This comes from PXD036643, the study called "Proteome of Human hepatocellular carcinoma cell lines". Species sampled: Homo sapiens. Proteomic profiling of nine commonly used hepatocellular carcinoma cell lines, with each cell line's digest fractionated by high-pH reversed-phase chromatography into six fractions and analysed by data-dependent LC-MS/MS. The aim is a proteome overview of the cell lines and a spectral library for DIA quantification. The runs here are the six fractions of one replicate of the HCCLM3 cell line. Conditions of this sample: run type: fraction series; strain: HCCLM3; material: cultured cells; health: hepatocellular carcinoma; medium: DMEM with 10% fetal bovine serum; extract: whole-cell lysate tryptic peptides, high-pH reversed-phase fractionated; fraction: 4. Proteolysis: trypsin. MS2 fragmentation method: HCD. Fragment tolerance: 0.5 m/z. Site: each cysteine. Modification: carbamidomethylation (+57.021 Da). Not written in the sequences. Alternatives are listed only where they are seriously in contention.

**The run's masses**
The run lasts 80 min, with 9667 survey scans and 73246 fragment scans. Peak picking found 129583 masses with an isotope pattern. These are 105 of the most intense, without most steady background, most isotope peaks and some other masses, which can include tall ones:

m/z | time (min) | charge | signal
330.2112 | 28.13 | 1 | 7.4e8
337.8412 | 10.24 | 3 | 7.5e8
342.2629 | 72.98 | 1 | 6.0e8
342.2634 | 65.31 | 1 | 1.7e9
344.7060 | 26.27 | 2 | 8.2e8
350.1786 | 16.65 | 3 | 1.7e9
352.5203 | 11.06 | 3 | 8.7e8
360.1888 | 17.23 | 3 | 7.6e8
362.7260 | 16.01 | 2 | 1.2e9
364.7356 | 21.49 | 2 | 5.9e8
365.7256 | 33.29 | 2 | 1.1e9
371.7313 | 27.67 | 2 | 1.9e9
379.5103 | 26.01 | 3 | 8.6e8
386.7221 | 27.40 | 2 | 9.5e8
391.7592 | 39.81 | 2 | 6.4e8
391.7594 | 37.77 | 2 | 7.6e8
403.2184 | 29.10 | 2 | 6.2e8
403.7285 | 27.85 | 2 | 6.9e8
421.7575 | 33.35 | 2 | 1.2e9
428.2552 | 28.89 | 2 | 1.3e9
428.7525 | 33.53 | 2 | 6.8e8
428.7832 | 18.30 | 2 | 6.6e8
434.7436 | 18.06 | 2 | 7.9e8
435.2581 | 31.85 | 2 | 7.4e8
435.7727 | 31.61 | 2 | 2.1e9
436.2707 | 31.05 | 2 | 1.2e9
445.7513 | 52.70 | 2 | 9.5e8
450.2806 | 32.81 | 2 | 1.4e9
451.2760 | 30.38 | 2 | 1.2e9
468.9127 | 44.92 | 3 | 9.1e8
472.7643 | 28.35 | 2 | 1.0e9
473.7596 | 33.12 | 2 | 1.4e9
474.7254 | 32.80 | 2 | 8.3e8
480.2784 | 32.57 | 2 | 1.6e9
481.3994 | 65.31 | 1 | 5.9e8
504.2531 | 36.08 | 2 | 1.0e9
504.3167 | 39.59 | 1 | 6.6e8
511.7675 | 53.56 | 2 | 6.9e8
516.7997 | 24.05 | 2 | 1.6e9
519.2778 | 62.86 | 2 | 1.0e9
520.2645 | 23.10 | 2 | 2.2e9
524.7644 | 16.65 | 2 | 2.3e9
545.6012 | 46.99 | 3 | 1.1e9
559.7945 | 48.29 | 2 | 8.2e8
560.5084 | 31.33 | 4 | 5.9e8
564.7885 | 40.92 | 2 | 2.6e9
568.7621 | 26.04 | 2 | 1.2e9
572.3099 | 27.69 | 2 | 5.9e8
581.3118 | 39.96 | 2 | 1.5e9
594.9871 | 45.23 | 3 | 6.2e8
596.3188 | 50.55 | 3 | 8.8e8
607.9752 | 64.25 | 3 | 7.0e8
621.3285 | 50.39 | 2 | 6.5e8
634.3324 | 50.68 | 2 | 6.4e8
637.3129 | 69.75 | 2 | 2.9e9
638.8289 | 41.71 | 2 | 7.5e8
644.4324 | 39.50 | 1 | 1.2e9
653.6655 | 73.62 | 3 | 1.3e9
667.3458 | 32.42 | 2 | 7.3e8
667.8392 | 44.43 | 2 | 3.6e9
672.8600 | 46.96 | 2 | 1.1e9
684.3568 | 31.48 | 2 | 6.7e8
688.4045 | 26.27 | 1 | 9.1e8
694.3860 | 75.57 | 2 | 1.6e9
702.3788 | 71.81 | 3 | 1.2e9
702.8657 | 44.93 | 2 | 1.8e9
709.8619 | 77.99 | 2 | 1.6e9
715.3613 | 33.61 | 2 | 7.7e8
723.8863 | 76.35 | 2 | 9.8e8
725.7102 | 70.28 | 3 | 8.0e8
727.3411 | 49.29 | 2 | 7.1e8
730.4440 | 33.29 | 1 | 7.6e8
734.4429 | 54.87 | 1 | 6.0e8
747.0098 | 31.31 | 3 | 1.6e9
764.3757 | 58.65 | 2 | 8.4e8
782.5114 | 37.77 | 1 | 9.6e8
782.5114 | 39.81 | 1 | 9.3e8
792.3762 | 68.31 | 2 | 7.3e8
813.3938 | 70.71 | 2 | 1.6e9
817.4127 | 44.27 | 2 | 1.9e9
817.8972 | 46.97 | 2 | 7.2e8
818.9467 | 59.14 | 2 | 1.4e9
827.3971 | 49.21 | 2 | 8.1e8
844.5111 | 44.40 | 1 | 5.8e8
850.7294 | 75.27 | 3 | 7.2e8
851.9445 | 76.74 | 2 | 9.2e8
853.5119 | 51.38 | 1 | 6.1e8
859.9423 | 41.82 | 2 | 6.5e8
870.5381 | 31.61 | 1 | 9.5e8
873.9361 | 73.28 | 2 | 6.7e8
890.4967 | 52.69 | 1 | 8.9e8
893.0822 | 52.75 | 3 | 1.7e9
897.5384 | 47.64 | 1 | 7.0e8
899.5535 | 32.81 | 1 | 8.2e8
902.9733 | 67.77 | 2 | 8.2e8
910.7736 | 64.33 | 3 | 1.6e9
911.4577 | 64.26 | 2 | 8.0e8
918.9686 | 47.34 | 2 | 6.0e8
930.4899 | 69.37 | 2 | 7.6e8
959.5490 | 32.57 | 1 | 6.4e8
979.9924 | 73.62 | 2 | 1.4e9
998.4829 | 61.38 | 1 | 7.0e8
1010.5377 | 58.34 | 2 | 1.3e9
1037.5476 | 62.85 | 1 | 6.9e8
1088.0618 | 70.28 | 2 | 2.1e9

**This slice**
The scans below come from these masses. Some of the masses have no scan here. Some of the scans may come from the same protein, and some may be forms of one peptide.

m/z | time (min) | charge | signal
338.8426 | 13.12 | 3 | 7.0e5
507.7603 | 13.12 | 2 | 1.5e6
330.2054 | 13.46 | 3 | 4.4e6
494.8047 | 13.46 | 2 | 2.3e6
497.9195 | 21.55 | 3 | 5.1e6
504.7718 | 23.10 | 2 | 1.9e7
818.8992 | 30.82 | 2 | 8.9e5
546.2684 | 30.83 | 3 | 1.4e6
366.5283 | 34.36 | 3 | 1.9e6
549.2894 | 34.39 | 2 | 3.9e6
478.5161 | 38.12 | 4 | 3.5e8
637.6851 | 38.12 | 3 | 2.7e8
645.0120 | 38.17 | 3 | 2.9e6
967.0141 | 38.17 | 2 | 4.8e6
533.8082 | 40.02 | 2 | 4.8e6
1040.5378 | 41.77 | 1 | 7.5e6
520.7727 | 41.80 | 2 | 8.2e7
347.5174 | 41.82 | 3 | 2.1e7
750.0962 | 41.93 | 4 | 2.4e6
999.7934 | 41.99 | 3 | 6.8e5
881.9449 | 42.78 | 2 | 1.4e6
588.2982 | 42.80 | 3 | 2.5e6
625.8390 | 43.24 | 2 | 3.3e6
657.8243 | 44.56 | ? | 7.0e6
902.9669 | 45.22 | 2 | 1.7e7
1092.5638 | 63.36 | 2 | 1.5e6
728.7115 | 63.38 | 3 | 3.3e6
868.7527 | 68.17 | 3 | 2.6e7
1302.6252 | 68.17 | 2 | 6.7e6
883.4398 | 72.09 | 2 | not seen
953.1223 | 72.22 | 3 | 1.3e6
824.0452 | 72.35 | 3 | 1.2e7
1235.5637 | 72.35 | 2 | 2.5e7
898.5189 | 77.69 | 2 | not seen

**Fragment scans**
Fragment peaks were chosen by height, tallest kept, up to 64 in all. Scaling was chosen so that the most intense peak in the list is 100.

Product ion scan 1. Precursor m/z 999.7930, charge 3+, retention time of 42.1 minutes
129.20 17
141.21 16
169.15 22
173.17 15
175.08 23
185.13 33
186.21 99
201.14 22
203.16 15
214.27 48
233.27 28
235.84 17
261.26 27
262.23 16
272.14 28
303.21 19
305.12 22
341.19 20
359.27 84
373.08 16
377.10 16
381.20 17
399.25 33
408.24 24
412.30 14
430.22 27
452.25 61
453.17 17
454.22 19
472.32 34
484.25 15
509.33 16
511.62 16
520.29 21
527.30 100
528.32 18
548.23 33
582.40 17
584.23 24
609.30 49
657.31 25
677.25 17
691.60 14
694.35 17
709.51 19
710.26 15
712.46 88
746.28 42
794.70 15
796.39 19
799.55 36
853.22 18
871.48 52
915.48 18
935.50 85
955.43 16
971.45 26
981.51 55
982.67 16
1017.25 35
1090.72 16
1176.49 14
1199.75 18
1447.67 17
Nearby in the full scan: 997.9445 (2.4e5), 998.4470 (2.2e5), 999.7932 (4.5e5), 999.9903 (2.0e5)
Fragment matches:
175.08  y1
186.21  a2
214.27  b2
305.12  y5^2
341.19  y3-H2O
359.27  y3
454.22  y4-H2O
472.32  y4
609.30  y5
746.28  y6
853.22  y15^2
1017.25  y19^2
1090.72  y20^2
1199.75  y10
1447.67  y12
Candidate: NVLDSSSDFPSSGEGATFTQSHHHLPSR
Assignment confidence: 0.90
Protein: Calmodulin-regulated spectrin-associated protein 2 (CAMSAP2, Q08AD1)

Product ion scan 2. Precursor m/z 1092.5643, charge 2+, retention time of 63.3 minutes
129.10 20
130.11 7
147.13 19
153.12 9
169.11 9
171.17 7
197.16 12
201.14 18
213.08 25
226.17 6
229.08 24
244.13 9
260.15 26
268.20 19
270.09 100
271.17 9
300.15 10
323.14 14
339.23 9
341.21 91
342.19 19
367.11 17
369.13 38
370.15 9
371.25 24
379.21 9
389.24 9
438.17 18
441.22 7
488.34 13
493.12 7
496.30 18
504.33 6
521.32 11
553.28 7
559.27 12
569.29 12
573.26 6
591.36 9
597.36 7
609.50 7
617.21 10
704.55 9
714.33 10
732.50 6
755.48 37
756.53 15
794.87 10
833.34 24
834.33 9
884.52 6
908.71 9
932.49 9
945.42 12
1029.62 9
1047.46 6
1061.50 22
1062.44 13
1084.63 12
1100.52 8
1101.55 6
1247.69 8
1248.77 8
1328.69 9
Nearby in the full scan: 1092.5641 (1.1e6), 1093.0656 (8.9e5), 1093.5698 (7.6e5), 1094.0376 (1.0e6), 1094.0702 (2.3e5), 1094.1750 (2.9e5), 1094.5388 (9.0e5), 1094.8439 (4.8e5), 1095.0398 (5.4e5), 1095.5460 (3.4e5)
Fragment matches:
129.10  y1-H2O
147.13  y1
213.08  b2
260.15  y2
270.09  b3
341.21  a4
369.13  b4
370.15  b4 isotope
371.25  y3-H2O
389.24  y3
438.17  a5
488.34  y4
559.27  y5
569.29  a6
597.36  b6
755.48  y7
756.53  y7 isotope
884.52  y8
908.71  y16^2
1084.63  y10
1100.52  b10
1101.55  b10 isotope
1247.69  y11
Candidate: PDGVPMPDKYSLEPVAVELK
Assignment confidence: 0.99
Protein: Phosphoglycerate kinase 1 (PGK1, P00558)

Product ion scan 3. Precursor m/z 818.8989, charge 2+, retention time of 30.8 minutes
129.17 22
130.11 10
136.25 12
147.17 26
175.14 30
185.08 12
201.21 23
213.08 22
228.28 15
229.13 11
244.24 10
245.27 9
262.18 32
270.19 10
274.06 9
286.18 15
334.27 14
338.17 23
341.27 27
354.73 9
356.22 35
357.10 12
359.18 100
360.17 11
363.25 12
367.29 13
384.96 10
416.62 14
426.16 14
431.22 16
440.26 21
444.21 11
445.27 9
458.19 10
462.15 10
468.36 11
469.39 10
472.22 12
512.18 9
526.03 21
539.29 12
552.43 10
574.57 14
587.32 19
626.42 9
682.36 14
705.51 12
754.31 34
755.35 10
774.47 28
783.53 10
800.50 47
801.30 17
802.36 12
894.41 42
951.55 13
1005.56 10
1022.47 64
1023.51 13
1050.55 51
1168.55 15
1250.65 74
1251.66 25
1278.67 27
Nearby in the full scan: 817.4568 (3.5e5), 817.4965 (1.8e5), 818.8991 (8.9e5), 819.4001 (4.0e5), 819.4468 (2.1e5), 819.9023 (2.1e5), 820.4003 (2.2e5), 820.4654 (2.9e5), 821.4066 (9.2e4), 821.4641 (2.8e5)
Fragment matches:
129.17  y1-H2O
147.17  y1
262.18  y2
338.17  b3-H2O
356.22  b3
359.18  y3
360.17  y3 isotope
472.22  y4-H2O
587.32  y5
682.36  b6
894.41  b8
951.55  b9
1050.55  b10
1168.55  y11
1250.65  a12
1278.67  b12
Candidate: MSHLGRPDGVPMPDK
Assignment confidence: 0.99
Protein: Phosphoglycerate kinase 1 (PGK1, P00558) (or a close relative)

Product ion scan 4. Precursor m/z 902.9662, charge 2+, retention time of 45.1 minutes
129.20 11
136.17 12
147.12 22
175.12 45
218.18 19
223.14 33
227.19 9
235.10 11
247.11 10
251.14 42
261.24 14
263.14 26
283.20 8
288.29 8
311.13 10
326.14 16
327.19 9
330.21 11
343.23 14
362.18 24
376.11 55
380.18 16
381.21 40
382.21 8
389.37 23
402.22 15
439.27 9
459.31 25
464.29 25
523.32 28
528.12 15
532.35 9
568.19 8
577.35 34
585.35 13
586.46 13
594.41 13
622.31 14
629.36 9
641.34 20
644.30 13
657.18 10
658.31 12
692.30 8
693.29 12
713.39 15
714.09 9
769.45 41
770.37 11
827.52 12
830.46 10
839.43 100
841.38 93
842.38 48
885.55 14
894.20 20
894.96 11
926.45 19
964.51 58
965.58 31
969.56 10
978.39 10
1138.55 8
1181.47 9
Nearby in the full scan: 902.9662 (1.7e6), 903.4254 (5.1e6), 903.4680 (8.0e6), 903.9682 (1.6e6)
Fragment matches:
175.12  y1
223.14  a2
251.14  b2
288.29  y2
362.18  b3-H2O
380.18  b3
389.37  y3
713.39  y6-NH3 or y12^2
827.52  y7
841.38  b7
842.38  b7 isotope
894.20  p-H2O^2
964.51  y8
965.58  y8 isotope
978.39  b8
Candidate: HLEINPDHPIVETLR + a sodium ion in place of a proton (+21.982 Da) (site open)
Assignment confidence: 0.90
Protein: Heat shock protein HSP 90-beta (HSP90AB1, P08238)

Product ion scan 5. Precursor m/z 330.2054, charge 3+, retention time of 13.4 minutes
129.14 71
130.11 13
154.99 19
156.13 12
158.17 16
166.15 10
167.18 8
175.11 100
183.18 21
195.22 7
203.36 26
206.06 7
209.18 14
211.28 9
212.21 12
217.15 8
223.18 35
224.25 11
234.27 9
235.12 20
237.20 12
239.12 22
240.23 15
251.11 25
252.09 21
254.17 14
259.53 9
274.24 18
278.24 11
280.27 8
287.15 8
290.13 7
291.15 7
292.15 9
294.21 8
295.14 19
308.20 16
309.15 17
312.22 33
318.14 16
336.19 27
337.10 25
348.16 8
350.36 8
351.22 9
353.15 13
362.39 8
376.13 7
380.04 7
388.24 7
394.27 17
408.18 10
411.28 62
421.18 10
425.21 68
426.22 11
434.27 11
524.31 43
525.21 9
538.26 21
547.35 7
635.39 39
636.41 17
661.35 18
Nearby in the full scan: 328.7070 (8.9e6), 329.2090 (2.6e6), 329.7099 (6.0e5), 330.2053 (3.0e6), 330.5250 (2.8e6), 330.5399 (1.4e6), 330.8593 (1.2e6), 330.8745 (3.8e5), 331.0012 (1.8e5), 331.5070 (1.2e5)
Fragment matches:
129.14  b2^2
175.11  y1
239.12  b2-H2O
295.14  y2-NH3
312.22  y2
318.14  y5^2
336.19  b3-H2O
408.18  y3-NH3 or b7^2
425.21  y3
426.22  y3 isotope
538.26  y4
547.35  b5-NH3
635.39  y5
636.41  y5 isotope
Candidate: QKPPIIHR
Assignment confidence: 0.99
Protein: Cyclin-G-associated kinase (GAK, O14976)

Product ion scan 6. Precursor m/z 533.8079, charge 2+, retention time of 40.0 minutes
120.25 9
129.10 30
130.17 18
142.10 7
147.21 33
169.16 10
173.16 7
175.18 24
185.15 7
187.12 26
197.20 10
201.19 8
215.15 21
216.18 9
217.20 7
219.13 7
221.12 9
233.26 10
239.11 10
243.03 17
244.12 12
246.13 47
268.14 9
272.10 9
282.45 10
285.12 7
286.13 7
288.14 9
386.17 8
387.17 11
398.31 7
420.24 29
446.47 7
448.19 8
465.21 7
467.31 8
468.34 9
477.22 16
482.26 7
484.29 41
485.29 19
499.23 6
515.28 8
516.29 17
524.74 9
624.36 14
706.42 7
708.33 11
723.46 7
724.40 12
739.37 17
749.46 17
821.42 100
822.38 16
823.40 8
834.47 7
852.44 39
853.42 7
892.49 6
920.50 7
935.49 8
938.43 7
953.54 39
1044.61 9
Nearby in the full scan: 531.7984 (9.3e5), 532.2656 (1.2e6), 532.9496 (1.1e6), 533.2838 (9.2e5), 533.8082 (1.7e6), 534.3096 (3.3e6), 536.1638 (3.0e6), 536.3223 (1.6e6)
Fragment matches:
129.10  y1-H2O
147.21  y1
187.12  a2
197.20  b2-H2O
215.15  b2
246.13  y2
448.19  b4-NH3
465.21  b4
477.22  y8^2
524.74  p-H2O^2
706.42  b6
739.37  y6
821.42  b7
822.38  b7 isotope
834.47  y7-H2O
852.44  y7
853.42  y7 isotope
892.49  a8
920.50  b8
935.49  y8-H2O
953.54  y8
Candidate: LTLDKLDVK with a sodium ion in place of a proton (+21.982 Da); the site is not settled
Assignment confidence: 0.90
Protein: Phosphoglycerate kinase 1 (PGK1, P00558)

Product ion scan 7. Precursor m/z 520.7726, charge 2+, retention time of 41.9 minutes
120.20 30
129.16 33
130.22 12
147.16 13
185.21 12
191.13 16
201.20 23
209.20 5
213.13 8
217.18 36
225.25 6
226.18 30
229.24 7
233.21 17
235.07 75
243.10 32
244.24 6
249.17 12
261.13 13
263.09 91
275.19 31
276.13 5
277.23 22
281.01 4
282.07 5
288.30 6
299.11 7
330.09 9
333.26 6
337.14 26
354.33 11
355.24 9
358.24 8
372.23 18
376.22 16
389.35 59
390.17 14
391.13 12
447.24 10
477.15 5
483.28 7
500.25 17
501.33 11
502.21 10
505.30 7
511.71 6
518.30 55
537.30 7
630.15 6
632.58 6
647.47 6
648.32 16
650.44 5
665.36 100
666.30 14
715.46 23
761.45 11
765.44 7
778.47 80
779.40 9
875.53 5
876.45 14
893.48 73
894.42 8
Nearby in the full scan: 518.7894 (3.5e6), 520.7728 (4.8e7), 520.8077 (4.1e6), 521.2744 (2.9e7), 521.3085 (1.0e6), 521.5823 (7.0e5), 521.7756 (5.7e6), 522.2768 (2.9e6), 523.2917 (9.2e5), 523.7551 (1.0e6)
Fragment matches:
129.16  y1-H2O
147.16  y1
235.07  a2
263.09  b2
275.19  y2
333.26  y5^2
358.24  b3-H2O
372.23  y3-NH3
376.22  b3
389.35  y3
390.17  y3 isotope
447.24  y7^2
500.25  y4-H2O
505.30  b4-H2O
511.71  p-H2O^2
518.30  y4
647.47  y5-H2O
648.32  y5-NH3
665.36  y5
666.30  y5 isotope
761.45  y6-NH3
778.47  y6
779.40  y6 isotope
875.53  y7-H2O
876.45  b7-H2O or y7-NH3
893.48  y7
Candidate: FDLFENKK
Assignment confidence: 0.99
Protein: Heat shock protein HSP 90-beta (HSP90AB1, P08238) (or a close relative)

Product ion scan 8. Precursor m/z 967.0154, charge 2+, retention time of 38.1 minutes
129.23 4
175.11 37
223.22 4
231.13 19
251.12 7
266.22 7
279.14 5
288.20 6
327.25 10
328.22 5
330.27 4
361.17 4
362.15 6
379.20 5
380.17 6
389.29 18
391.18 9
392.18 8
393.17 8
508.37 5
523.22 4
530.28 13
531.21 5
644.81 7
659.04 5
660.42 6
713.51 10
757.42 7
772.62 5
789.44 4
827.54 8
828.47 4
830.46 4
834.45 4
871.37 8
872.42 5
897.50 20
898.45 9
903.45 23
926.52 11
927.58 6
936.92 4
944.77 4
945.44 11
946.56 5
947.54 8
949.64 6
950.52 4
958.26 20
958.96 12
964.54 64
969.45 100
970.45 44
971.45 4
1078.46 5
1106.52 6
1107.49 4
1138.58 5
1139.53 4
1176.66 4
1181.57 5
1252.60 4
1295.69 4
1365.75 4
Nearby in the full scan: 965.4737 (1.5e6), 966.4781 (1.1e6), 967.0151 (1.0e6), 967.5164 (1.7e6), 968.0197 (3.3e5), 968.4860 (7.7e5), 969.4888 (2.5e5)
Relative to scan 4, this peptide measures about 128.10 Da heavier. Recurring here: scan 4's y1, y2, y3, y7 and y8. Shifted by that mass: scan 4's b2 to 379.20 (b3 here), b7 to 969.45 (b8 here), b8 to 1106.52 (b9 here).
Fragment matches:
175.11  y1
266.22  b2
288.20  y2
361.17  b3-H2O
362.15  b3-NH3
379.20  b3
389.29  y3
530.28  b4
531.21  b4 isotope
713.51  y6-NH3
757.42  b6
827.54  y7
828.47  y7 isotope
834.45  y14^2
903.45  y15^2
947.54  y8-NH3
958.26  p-H2O^2
958.96  p-NH3^2
964.54  y8
969.45  b8
970.45  b8 isotope
1106.52  b9
1107.49  b9 isotope
1176.66  y10
Candidate: KHLEINPDHPIVETLR with a sodium ion in place of a proton (+21.982 Da); the site is not settled
Assignment confidence: 0.90
Protein: Heat shock protein HSP 90-beta (HSP90AB1, P08238)

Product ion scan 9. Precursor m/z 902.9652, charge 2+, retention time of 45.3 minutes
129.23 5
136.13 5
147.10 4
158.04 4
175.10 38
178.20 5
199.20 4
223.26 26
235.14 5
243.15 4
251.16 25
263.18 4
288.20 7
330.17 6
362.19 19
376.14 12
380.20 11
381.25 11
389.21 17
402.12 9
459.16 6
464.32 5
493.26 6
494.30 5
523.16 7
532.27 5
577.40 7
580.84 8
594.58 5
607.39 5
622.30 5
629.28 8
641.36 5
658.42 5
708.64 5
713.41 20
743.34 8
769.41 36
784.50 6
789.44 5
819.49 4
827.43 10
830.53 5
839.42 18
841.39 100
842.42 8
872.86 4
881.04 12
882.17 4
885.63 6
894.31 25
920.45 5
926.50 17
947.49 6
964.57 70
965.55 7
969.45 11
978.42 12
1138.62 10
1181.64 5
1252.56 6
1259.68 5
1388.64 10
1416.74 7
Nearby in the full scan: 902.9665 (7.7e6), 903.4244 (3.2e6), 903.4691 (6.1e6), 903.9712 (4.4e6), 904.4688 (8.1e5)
Same precursor as scan 4 and at about the same time. The peaks in common include scan 4's b3, b7, b8, y1, y2, y3, y7 and y8.
Fragment matches:
158.04  y1-NH3
175.10  y1
223.26  a2
251.16  b2
288.20  y2
362.19  b3-H2O
380.20  b3
389.21  y3
493.26  b4
607.39  b5
713.41  y6-NH3 or y12^2
827.43  y7
841.39  b7
842.42  b7 isotope
947.49  y8-NH3
964.57  y8
965.55  y8 isotope
978.42  b8
1181.64  y10-NH3
1259.68  a11
1388.64  a12
1416.74  b12
Candidate: HLEINPDHPIVETLR plus a sodium ion in place of a proton (+21.982 Da), site not determined
Assignment confidence: 0.90
Protein: Heat shock protein HSP 90-beta (HSP90AB1, P08238)

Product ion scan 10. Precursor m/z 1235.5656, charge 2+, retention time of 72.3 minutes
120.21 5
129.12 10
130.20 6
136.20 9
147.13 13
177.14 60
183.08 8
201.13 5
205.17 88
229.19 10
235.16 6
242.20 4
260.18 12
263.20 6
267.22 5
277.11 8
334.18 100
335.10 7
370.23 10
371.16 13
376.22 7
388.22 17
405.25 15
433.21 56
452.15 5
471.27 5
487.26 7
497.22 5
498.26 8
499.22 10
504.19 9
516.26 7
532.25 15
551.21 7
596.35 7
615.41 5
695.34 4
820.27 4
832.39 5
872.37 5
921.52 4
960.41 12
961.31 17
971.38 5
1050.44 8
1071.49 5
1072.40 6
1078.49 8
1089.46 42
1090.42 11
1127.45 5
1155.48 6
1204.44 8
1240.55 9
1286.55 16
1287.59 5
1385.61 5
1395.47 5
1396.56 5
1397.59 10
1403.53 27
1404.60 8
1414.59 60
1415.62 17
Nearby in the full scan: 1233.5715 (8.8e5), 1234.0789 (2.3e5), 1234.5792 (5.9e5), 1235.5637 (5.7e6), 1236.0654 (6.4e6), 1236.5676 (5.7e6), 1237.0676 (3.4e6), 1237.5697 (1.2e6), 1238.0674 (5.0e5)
Fragment matches:
120.21  immonium F
129.12  y1-H2O
136.20  immonium Y
147.13  y1
177.14  a2
205.17  b2
242.20  y2-H2O
260.18  y2
334.18  b3
370.23  y3-H2O
371.16  y3-NH3
388.22  y3
405.25  a4
433.21  b4
498.26  y4-H2O
499.22  y4-NH3
504.19  a5
516.26  y4
532.25  b5
615.41  y5
695.34  b6
921.52  y7-NH3
1071.49  y8-H2O
1072.40  y8-NH3
1089.46  y8
1090.42  y8 isotope
1204.44  y9
1397.59  y11-NH3
1414.59  y11
1415.62  y11 isotope
Candidate: GFEVVYMTEPIDEYCVQQLK and a sodium ion in place of a proton (+21.982 Da), position not fixed by the fragments
Assignment confidence: 0.90
Protein: Heat shock protein HSP 90-beta (HSP90AB1, P08238) (or a close relative)

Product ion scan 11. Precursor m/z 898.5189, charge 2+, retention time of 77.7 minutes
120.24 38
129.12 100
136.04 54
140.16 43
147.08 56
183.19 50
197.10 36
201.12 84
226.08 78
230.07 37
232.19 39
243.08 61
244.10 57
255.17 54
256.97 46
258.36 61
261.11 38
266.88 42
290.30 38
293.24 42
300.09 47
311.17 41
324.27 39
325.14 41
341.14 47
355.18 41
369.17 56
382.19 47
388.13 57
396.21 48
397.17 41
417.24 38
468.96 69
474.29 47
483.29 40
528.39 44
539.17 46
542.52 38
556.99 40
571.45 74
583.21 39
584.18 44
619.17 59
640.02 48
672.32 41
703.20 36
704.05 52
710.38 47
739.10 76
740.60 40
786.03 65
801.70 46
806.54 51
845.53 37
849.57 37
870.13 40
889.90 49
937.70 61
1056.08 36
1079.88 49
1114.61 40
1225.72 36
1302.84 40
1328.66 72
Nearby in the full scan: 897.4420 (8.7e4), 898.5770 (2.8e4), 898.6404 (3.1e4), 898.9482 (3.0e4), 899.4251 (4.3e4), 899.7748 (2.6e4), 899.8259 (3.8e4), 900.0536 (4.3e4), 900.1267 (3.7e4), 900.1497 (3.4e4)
Fragment matches: none made
Candidate: no reliable match

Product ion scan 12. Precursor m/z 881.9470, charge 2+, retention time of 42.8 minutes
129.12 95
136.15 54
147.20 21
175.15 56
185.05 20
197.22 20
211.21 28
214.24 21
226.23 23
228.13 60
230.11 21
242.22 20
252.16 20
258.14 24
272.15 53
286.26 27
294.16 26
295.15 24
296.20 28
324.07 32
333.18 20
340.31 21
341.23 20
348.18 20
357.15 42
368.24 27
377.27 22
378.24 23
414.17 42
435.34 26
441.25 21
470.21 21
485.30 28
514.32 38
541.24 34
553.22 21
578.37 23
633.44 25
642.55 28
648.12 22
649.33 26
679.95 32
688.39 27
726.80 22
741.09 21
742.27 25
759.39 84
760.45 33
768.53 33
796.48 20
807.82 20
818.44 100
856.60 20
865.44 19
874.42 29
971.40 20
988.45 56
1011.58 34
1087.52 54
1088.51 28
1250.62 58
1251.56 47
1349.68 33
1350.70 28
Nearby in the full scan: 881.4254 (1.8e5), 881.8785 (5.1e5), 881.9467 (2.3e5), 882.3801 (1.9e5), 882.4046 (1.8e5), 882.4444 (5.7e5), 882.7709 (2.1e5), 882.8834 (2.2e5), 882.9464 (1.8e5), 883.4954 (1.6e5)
Fragment matches:
136.15  immonium Y
175.15  y1
214.24  a2
242.22  b2
294.16  y2-H2O
414.17  b4
485.30  a5
541.24  y5
688.39  y6
742.27  y7-NH3
759.39  y7
760.45  y7 isotope
874.42  y8
971.40  y9-NH3
988.45  y9
1087.52  y10
1088.51  y10 isotope
1250.62  y11
1251.56  y11 isotope
1349.68  y12
1350.70  y12 isotope
Candidate: KLGDVYVNDAFGTAHR
Assignment confidence: 0.99
Protein: Phosphoglycerate kinase 1 (PGK1, P00558) (or a close relative)

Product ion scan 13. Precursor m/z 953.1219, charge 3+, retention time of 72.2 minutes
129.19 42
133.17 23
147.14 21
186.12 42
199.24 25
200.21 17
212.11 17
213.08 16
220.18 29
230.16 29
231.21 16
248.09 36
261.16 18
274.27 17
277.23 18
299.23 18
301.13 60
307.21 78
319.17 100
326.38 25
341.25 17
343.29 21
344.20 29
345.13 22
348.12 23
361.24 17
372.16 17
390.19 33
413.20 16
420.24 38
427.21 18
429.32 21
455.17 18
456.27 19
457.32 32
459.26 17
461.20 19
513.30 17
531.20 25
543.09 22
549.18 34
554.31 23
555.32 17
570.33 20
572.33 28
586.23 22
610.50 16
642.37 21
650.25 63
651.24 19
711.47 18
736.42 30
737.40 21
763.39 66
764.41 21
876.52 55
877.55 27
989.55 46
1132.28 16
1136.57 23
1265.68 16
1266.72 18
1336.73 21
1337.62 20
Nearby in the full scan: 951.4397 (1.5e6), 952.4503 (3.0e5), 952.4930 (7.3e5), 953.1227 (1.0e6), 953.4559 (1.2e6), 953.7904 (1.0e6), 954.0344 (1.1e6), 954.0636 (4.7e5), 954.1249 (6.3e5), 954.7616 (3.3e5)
Fragment matches:
129.19  y1-H2O
147.14  y1
220.18  a2
248.09  b2
301.13  b3-H2O
307.21  y2
319.17  b3
372.16  b4-H2O
390.19  b4
420.24  y3
459.26  b5-H2O
549.18  y4
572.33  b6-H2O
650.25  y5
651.24  y5 isotope
763.39  y6
764.41  y6 isotope
876.52  y7
877.55  y7 isotope
989.55  y8
1136.57  y9
1265.68  y10
1336.73  y11
1337.62  y11 isotope
Candidate: CSAASIGKEESDTGQAEFLLLTELCK
Assignment confidence: 0.99
Protein: Cyclin-G-associated kinase (GAK, O14976)

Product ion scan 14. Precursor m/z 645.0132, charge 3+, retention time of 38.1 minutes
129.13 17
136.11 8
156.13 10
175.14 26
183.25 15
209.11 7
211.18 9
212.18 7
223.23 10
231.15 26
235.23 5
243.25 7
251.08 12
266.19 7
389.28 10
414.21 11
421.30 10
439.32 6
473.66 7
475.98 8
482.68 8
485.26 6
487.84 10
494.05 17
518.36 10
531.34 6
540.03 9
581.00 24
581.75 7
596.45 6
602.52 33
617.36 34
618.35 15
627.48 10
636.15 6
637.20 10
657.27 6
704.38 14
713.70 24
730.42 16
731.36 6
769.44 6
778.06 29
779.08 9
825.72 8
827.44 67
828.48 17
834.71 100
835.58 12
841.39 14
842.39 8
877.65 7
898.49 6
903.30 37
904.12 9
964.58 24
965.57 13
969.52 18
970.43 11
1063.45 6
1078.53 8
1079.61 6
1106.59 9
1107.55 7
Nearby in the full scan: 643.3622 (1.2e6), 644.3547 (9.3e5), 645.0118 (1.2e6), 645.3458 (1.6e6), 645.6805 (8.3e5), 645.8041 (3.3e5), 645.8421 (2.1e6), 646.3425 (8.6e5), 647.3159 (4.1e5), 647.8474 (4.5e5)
Same neutral mass as scan 8, in a different charge state and at about the same time. Shared peaks include scan 8's b8, b9, y1, y3, y7, y8, y14^2 and y15^2.
Fragment matches:
175.14  y1
266.19  b2
389.28  y3
482.68  y8^2
485.26  b8^2
518.36  y4
531.34  y9-H2O^2
602.52  b10^2 or y15^3
617.36  y5
618.35  y5 isotope
730.42  y6
731.36  y6 isotope
778.06  y13^2
827.44  y7
828.48  y7 isotope
834.71  y14^2
903.30  y15^2
964.58  y8
965.57  y8 isotope
969.52  b8
970.43  b8 isotope
1106.59  b9
1107.55  b9 isotope
Candidate: KHLEINPDHPIVETLR with a sodium ion in place of a proton (+21.982 Da) (unlocalised)
Assignment confidence: 0.90
Protein: Heat shock protein HSP 90-beta (HSP90AB1, P08238)

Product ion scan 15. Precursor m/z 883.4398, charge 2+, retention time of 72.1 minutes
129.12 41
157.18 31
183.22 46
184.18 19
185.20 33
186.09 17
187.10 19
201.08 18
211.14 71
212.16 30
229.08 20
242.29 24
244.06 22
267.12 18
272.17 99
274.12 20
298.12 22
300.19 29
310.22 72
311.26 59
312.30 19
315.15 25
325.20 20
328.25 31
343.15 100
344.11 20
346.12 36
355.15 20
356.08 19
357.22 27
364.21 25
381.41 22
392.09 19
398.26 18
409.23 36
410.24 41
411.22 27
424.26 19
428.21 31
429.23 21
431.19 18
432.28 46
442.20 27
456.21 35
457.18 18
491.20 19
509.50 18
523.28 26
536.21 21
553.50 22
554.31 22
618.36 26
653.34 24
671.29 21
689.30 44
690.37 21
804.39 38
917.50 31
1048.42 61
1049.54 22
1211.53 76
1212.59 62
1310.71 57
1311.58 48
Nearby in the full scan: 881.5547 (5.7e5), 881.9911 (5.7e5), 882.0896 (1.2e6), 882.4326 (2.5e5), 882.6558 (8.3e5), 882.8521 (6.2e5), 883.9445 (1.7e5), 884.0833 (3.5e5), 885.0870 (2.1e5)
Fragment matches:
129.12  a2
157.18  b2
244.06  a3
272.17  b3
315.15  a4
325.20  b4-H2O
343.15  b4
432.28  y3
456.21  b5
618.36  y5
671.29  y6-H2O
689.30  y6
804.39  y7
917.50  y8
1048.42  y9
1049.54  y9 isotope
1211.53  y10
1212.59  y10 isotope
1310.71  y11
1311.58  y11 isotope
Candidate: GVN(+0.98)AIVYMIDAADREK
Assignment confidence: 0.99
Protein: ADP-ribosylation factor-like protein 8B (ARL8B, Q9NVJ2)

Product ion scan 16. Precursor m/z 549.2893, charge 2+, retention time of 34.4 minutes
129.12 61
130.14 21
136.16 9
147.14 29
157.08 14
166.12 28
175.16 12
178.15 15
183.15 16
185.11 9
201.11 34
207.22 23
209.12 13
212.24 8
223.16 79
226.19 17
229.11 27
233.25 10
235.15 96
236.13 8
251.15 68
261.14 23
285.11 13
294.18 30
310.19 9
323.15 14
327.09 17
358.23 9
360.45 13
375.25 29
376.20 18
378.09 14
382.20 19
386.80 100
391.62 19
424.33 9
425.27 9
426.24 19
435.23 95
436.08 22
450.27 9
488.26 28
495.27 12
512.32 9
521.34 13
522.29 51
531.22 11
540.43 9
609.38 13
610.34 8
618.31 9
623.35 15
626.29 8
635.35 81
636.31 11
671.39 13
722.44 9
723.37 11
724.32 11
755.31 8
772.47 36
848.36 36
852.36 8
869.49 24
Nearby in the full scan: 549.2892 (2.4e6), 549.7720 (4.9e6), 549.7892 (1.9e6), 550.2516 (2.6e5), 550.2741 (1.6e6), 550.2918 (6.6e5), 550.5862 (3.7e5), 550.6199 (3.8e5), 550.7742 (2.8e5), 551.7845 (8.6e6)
Fragment matches:
129.12  y1-H2O
147.14  y1
201.11  a2
229.11  b2
261.14  y2
358.23  y3-NH3
375.25  y3
386.80  y6^2
435.23  y7^2
488.26  y4
540.43  p-H2O^2
618.31  y5-NH3
635.35  y5
636.31  y5 isotope
723.37  b6
772.47  y6
869.49  y7
Candidate: LDPHFLNNK
Assignment confidence: 0.99
Protein: Ankyrin repeat- and BTB/POZ domain-containing protein 3 (ABTB3, A6QL63) (or a close relative)

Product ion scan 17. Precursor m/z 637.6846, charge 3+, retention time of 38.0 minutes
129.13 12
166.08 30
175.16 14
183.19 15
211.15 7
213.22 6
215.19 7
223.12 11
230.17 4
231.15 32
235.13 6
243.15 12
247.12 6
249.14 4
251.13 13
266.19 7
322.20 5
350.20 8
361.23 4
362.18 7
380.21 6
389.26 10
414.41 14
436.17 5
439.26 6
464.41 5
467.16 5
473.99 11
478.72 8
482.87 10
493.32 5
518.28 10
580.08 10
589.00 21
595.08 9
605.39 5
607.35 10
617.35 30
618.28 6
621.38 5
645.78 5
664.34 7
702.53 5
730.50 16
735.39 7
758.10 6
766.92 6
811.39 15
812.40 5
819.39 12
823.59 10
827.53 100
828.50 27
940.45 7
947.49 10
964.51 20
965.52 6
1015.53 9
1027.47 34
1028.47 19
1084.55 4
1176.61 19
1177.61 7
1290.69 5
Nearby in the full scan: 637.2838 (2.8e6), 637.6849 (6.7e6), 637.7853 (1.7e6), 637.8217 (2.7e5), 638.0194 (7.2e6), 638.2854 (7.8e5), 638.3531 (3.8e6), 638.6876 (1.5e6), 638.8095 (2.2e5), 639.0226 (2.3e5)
Compared with scan 8, the neutral mass is about 21.98 Da lighter. The peaks in common include that scan's b2, y1, y3, y7, y8 and y10. Moved by the same mass, divided by the ion's charge: that scan's b6 to 735.39, b8 to 947.49, b9 to 1084.55, y14^2 to 823.59.
Fragment matches:
175.16  y1
249.14  b2-NH3
266.19  b2
361.23  b3-H2O
389.26  y3
414.41  y7^2
473.99  y8-H2O^2 or b8^2
482.87  y8^2
518.28  y4
589.00  y10^2
595.08  y15^3
617.35  y5
618.28  y5 isotope
621.38  b5
645.78  y11^2
702.53  y12^2
730.50  y6
735.39  b6
766.92  y13^2
823.59  y14^2
827.53  y7
828.50  y7 isotope
947.49  b8
964.51  y8
965.52  y8 isotope
1084.55  b9
1176.61  y10
1177.61  y10 isotope
1290.69  y11
Candidate: KHLEINPDHPIVETLR
Assignment confidence: 0.99
Protein: Heat shock protein HSP 90-beta (HSP90AB1, P08238)

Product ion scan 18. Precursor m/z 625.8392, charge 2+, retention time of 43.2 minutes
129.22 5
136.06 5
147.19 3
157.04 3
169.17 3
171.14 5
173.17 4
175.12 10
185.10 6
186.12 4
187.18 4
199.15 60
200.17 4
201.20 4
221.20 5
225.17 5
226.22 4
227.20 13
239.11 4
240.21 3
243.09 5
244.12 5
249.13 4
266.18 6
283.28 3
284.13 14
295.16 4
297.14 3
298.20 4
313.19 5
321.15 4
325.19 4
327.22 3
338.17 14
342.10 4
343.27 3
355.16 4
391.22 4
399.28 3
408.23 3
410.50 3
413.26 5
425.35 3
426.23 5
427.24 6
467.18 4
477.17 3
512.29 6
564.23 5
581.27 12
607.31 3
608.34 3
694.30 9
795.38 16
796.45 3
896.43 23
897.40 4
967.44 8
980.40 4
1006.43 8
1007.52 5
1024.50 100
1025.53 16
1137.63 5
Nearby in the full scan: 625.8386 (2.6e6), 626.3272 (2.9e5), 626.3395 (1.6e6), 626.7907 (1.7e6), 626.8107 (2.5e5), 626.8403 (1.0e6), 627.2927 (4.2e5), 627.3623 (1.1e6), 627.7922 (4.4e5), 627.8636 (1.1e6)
Fragment matches:
169.17  y2-H2O
187.18  y2
199.15  a2
227.20  b2
266.18  y3-H2O
284.13  y3
298.20  b3
338.17  y4-NH3
355.16  y4
413.26  b4
896.43  b8
897.40  b8 isotope
967.44  b9
1006.43  y10-H2O
1024.50  y10
1025.53  y10 isotope
1137.63  y11
Candidate: ILADLNQQAPAP
Assignment confidence: 0.99
Protein: Krueppel-like factor 13 (KLF13, Q9Y2Y9)

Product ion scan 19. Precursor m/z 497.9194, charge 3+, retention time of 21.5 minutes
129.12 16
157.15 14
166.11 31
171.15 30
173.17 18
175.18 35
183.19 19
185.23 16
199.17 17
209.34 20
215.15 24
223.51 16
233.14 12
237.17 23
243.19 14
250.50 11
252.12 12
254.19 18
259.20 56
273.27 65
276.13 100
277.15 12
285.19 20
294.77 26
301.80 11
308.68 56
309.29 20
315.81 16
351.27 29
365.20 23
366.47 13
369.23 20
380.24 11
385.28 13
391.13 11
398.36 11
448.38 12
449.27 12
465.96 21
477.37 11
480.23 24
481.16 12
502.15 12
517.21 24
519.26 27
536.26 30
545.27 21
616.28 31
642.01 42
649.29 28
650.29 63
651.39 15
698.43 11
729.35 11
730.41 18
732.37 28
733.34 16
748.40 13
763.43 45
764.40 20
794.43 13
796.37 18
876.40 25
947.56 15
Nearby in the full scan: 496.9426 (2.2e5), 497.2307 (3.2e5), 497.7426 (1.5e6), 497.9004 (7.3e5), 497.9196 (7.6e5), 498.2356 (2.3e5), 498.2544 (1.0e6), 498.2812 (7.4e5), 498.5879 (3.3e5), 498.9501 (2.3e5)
Fragment matches:
157.15  y1-H2O
175.18  y1
237.17  b2
273.27  b5^2
276.13  y2
308.68  b6^2
351.27  b3
365.20  b7^2
380.24  a4
391.13  y3
519.26  y4
545.27  b5
616.28  b6
650.29  y5
651.39  y5 isotope
729.35  b7
763.43  y6
764.40  y6 isotope
876.40  y7
947.56  y8
Candidate: VHNGHALLMQDTR
Assignment confidence: 0.99
Protein: Bifunctional 3'-phosphoadenosine 5'-phosphosulfate synthase 2 (PAPSS2, O95340)

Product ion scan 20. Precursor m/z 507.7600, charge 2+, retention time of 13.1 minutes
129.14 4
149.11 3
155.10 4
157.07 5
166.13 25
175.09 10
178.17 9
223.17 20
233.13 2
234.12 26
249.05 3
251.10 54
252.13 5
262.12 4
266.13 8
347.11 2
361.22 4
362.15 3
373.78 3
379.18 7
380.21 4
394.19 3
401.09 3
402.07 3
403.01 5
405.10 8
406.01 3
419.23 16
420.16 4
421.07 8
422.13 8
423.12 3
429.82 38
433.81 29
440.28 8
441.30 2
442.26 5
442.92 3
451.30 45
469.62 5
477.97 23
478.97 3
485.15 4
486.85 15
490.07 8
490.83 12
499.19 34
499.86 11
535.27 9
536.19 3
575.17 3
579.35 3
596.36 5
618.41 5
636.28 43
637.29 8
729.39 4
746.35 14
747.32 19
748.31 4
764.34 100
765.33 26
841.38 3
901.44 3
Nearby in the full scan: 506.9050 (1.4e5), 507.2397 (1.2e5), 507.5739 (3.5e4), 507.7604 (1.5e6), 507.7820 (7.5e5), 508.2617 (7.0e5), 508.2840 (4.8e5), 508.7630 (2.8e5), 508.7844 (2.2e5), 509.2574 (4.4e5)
Fragment matches:
157.07  y1-H2O
175.09  y1
223.17  a2
233.13  b2-H2O
234.12  b2-NH3
251.10  b2
262.12  y2
361.22  b3-H2O
379.18  b3
405.10  y3-NH3
406.01  y3-NH3 isotope
422.13  y3
423.12  y3 isotope
451.30  y7^2
499.19  p-H2O^2
535.27  y4
536.19  y4 isotope
636.28  y5
637.29  y5 isotope
746.35  y6-H2O
747.32  y6-NH3
748.31  y6-NH3 isotope
764.34  y6
765.33  y6 isotope
901.44  y7
Candidate: LHQTLCSR
Assignment confidence: 0.99
Protein: Paired amphipathic helix protein Sin3b (SIN3B, O75182)

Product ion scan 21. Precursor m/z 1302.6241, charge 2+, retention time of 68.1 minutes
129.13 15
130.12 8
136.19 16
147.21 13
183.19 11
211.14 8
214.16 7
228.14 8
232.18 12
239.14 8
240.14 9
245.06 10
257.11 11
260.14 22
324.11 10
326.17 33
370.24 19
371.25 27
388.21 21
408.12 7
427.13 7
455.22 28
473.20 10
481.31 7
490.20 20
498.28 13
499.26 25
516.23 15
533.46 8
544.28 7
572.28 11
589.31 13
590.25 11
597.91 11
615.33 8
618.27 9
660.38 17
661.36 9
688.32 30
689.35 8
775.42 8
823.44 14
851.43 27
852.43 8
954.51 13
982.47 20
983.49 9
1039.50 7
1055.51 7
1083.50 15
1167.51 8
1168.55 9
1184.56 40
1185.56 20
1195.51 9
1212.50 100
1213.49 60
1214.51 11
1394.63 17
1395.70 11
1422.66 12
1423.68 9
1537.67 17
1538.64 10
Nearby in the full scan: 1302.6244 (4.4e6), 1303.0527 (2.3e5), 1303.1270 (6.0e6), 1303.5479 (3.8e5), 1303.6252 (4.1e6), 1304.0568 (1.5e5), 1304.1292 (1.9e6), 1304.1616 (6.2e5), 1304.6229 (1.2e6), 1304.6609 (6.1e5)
Relative to scan 10, the neutral mass is about 134.12 Da heavier. Shared peaks include scan 10's y1, y2, y3, y4 and y5.
Fragment matches:
129.13  a1 or y1-H2O
147.21  y1
214.16  b2
260.14  y2
370.24  y3-H2O
371.25  y3-NH3
388.21  y3
473.20  b4-NH3
490.20  b4
498.28  y4-H2O
499.26  y4-NH3
516.23  y4
572.28  b5-NH3
589.31  b5
615.33  y5
660.38  a6
688.32  b6
689.35  b6 isotope
775.42  y6
823.44  a7
851.43  b7
852.43  b7 isotope
954.51  a8
982.47  b8
983.49  b8 isotope
1055.51  a9
1083.50  b9
1184.56  a10
1195.51  b10-NH3
1212.50  b10
1213.49  b10 isotope
1394.63  a12
1422.66  b12
1423.68  b12 isotope
1537.67  b13
1538.64  b13 isotope
Candidate: RGFEVVYMTEPIDEYCVQQLK
Assignment confidence: 0.99
Protein: Heat shock protein HSP 90-beta (HSP90AB1, P08238)

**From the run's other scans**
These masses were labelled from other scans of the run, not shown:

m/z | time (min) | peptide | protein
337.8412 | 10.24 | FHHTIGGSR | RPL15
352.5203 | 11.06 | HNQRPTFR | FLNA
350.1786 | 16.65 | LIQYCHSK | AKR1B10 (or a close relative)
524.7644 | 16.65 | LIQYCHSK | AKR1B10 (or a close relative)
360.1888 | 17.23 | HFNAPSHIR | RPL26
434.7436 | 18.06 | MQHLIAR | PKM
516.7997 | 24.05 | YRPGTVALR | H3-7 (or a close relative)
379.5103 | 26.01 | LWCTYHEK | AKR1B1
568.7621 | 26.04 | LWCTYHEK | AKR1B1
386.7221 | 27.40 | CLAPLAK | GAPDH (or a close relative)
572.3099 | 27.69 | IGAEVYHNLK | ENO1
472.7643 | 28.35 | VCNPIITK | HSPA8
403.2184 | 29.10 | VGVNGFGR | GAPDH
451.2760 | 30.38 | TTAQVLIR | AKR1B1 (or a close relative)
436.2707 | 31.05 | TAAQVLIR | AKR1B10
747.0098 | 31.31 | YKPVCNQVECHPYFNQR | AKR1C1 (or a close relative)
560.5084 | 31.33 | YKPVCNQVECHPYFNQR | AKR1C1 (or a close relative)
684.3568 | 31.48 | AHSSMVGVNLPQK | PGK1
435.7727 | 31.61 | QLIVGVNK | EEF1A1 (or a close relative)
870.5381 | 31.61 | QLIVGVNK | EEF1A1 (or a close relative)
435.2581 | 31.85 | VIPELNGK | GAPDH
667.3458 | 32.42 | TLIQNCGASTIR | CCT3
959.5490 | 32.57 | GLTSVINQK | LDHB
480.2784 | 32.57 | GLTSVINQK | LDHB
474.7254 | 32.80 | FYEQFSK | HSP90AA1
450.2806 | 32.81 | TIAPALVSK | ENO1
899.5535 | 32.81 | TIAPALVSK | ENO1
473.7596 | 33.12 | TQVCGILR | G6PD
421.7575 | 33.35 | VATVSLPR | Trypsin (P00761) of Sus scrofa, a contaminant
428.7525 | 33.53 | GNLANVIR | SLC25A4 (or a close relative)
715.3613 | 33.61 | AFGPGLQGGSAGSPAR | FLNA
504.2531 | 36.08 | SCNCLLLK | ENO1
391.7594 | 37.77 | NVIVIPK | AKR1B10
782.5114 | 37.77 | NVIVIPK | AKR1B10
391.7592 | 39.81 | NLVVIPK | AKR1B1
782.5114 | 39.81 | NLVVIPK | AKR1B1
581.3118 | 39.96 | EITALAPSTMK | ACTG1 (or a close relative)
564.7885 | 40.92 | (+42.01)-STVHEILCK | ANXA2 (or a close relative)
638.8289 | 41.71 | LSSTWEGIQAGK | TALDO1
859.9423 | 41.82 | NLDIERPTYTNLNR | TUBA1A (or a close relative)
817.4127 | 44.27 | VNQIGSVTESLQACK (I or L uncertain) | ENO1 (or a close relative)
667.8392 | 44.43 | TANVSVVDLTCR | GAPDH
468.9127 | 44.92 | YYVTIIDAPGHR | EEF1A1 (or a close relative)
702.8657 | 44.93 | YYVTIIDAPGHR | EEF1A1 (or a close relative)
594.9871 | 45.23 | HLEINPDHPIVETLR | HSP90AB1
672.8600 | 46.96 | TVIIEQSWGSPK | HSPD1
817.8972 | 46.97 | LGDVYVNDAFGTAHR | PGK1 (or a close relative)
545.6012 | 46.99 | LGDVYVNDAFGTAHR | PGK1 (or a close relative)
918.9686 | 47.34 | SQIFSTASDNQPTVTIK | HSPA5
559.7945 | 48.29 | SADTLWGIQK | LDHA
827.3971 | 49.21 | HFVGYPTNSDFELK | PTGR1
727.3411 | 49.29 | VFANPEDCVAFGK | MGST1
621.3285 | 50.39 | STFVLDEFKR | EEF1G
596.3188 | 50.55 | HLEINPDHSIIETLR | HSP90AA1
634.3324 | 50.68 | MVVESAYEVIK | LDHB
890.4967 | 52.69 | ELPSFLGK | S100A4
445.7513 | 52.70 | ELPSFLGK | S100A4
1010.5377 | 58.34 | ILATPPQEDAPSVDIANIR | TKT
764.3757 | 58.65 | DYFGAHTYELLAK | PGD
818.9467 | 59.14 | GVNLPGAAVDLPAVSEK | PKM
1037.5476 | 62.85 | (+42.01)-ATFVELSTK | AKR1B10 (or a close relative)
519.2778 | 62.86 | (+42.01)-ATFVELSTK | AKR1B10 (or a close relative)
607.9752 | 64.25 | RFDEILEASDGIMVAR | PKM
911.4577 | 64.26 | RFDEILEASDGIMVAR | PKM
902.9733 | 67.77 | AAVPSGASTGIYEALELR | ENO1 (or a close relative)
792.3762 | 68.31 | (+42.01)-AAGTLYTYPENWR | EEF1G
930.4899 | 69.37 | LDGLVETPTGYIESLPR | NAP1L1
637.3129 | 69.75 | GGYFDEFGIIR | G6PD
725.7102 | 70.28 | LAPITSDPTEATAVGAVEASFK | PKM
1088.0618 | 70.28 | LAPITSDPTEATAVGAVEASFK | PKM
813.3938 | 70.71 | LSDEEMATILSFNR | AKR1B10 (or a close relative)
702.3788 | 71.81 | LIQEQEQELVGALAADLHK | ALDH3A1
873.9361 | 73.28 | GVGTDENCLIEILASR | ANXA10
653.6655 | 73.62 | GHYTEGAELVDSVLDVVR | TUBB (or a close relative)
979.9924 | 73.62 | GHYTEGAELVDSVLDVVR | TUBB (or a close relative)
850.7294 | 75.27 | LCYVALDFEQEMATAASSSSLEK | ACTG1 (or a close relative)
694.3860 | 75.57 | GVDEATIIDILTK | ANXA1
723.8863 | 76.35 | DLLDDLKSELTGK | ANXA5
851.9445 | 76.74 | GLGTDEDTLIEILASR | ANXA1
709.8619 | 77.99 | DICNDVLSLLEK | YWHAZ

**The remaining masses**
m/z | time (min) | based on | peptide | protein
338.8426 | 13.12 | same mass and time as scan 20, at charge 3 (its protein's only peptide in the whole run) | LHQTLCSR | SIN3B (rests on one peptide)
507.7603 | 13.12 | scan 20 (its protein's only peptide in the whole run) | LHQTLCSR | SIN3B (rests on one peptide)
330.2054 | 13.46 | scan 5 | QKPPIIHR | GAK
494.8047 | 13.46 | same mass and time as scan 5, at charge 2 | QKPPIIHR | GAK
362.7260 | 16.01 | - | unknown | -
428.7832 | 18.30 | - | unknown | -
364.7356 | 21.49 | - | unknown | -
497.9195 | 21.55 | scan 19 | VHNGHALLMQDTR | PAPSS2
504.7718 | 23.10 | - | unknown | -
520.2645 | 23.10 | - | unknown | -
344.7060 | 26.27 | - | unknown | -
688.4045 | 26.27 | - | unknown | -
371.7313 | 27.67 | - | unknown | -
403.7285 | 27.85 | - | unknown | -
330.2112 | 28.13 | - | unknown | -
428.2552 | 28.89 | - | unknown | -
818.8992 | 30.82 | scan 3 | MSHLGRPDGVPMPDK | PGK1 (or a close relative)
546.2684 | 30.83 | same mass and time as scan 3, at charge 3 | MSHLGRPDGVPMPDK | PGK1 (or a close relative)
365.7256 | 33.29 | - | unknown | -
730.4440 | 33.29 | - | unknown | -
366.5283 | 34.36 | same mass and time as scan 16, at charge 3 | LDPHFLNNK | ABTB3 (or a close relative)
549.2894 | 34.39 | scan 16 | LDPHFLNNK | ABTB3 (or a close relative)
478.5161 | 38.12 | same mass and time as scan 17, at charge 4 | KHLEINPDHPIVETLR | HSP90AB1
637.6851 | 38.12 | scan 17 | KHLEINPDHPIVETLR | HSP90AB1
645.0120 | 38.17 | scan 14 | KHLEINPDHPIVETLR with a sodium ion in place of a proton (+21.982 Da); the site is not settled | HSP90AB1
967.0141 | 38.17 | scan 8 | KHLEINPDHPIVETLR with a sodium ion in place of a proton (+21.982 Da); the site is not settled | HSP90AB1
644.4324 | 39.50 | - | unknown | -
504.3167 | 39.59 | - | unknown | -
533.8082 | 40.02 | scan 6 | LTLDKLDVK and a sodium ion in place of a proton (+21.982 Da), position not fixed by the fragments | PGK1
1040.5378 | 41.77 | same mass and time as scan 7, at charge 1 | FDLFENKK | HSP90AB1 (or a close relative)
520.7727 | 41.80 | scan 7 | FDLFENKK | HSP90AB1 (or a close relative)
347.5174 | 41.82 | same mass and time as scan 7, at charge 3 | FDLFENKK | HSP90AB1 (or a close relative)
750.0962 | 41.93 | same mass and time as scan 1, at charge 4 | NVLDSSSDFPSSGEGATFTQSHHHLPSR | CAMSAP2
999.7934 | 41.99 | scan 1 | NVLDSSSDFPSSGEGATFTQSHHHLPSR | CAMSAP2
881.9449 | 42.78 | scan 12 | KLGDVYVNDAFGTAHR | PGK1 (or a close relative)
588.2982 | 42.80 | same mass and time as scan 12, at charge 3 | KLGDVYVNDAFGTAHR | PGK1 (or a close relative)
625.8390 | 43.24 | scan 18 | ILADLNQQAPAP | KLF13
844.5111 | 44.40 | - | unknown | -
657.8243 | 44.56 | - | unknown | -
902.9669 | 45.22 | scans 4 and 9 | HLEINPDHPIVETLR with a sodium ion in place of a proton (+21.982 Da) (unlocalised) | HSP90AB1
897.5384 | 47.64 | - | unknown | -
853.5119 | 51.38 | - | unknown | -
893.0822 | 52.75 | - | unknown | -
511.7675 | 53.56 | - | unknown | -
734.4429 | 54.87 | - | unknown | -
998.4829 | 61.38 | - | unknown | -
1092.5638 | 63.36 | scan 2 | PDGVPMPDKYSLEPVAVELK | PGK1
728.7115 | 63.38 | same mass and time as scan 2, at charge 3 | PDGVPMPDKYSLEPVAVELK | PGK1
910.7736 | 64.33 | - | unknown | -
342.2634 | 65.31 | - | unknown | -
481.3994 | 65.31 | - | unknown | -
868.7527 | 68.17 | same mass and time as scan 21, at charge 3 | RGFEVVYMTEPIDEYCVQQLK | HSP90AB1
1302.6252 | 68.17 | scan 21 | RGFEVVYMTEPIDEYCVQQLK | HSP90AB1
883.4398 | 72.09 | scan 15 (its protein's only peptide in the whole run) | GVN(+0.98)AIVYMIDAADREK | ARL8B (rests on one peptide)
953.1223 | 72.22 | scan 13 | CSAASIGKEESDTGQAEFLLLTELCK | GAK
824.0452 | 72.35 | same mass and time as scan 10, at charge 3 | GFEVVYMTEPIDEYCVQQLK, carrying a sodium ion in place of a proton (+21.982 Da) at an undetermined site | HSP90AB1 (or a close relative)
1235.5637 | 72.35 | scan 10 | GFEVVYMTEPIDEYCVQQLK plus a sodium ion in place of a proton (+21.982 Da), site not determined | HSP90AB1 (or a close relative)
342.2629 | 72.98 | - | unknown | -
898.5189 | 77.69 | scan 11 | unknown | -

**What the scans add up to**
- Scans 2, 3, 6 and 12: 4 peptides of Phosphoglycerate kinase 1 (PGK1, P00558). These scans cover residues 7-15, 61-86 and 156-171 of its 417 residues. 2 of the peptides could also come from a close relative.
- Scans 4, 7, 8, 9, 10, 14, 17 and 21: 5 peptides of Heat shock protein HSP 90-beta (HSP90AB1, P08238). These scans cover residues 341-348, 506-526 and 624-639 of its 724 residues. 2 of the peptides could also come from a close relative.
- Scans 5 and 13: 2 peptides of Cyclin-G-associated kinase (GAK, O14976). These scans cover residues 102-127 and 165-172 of its 1311 residues.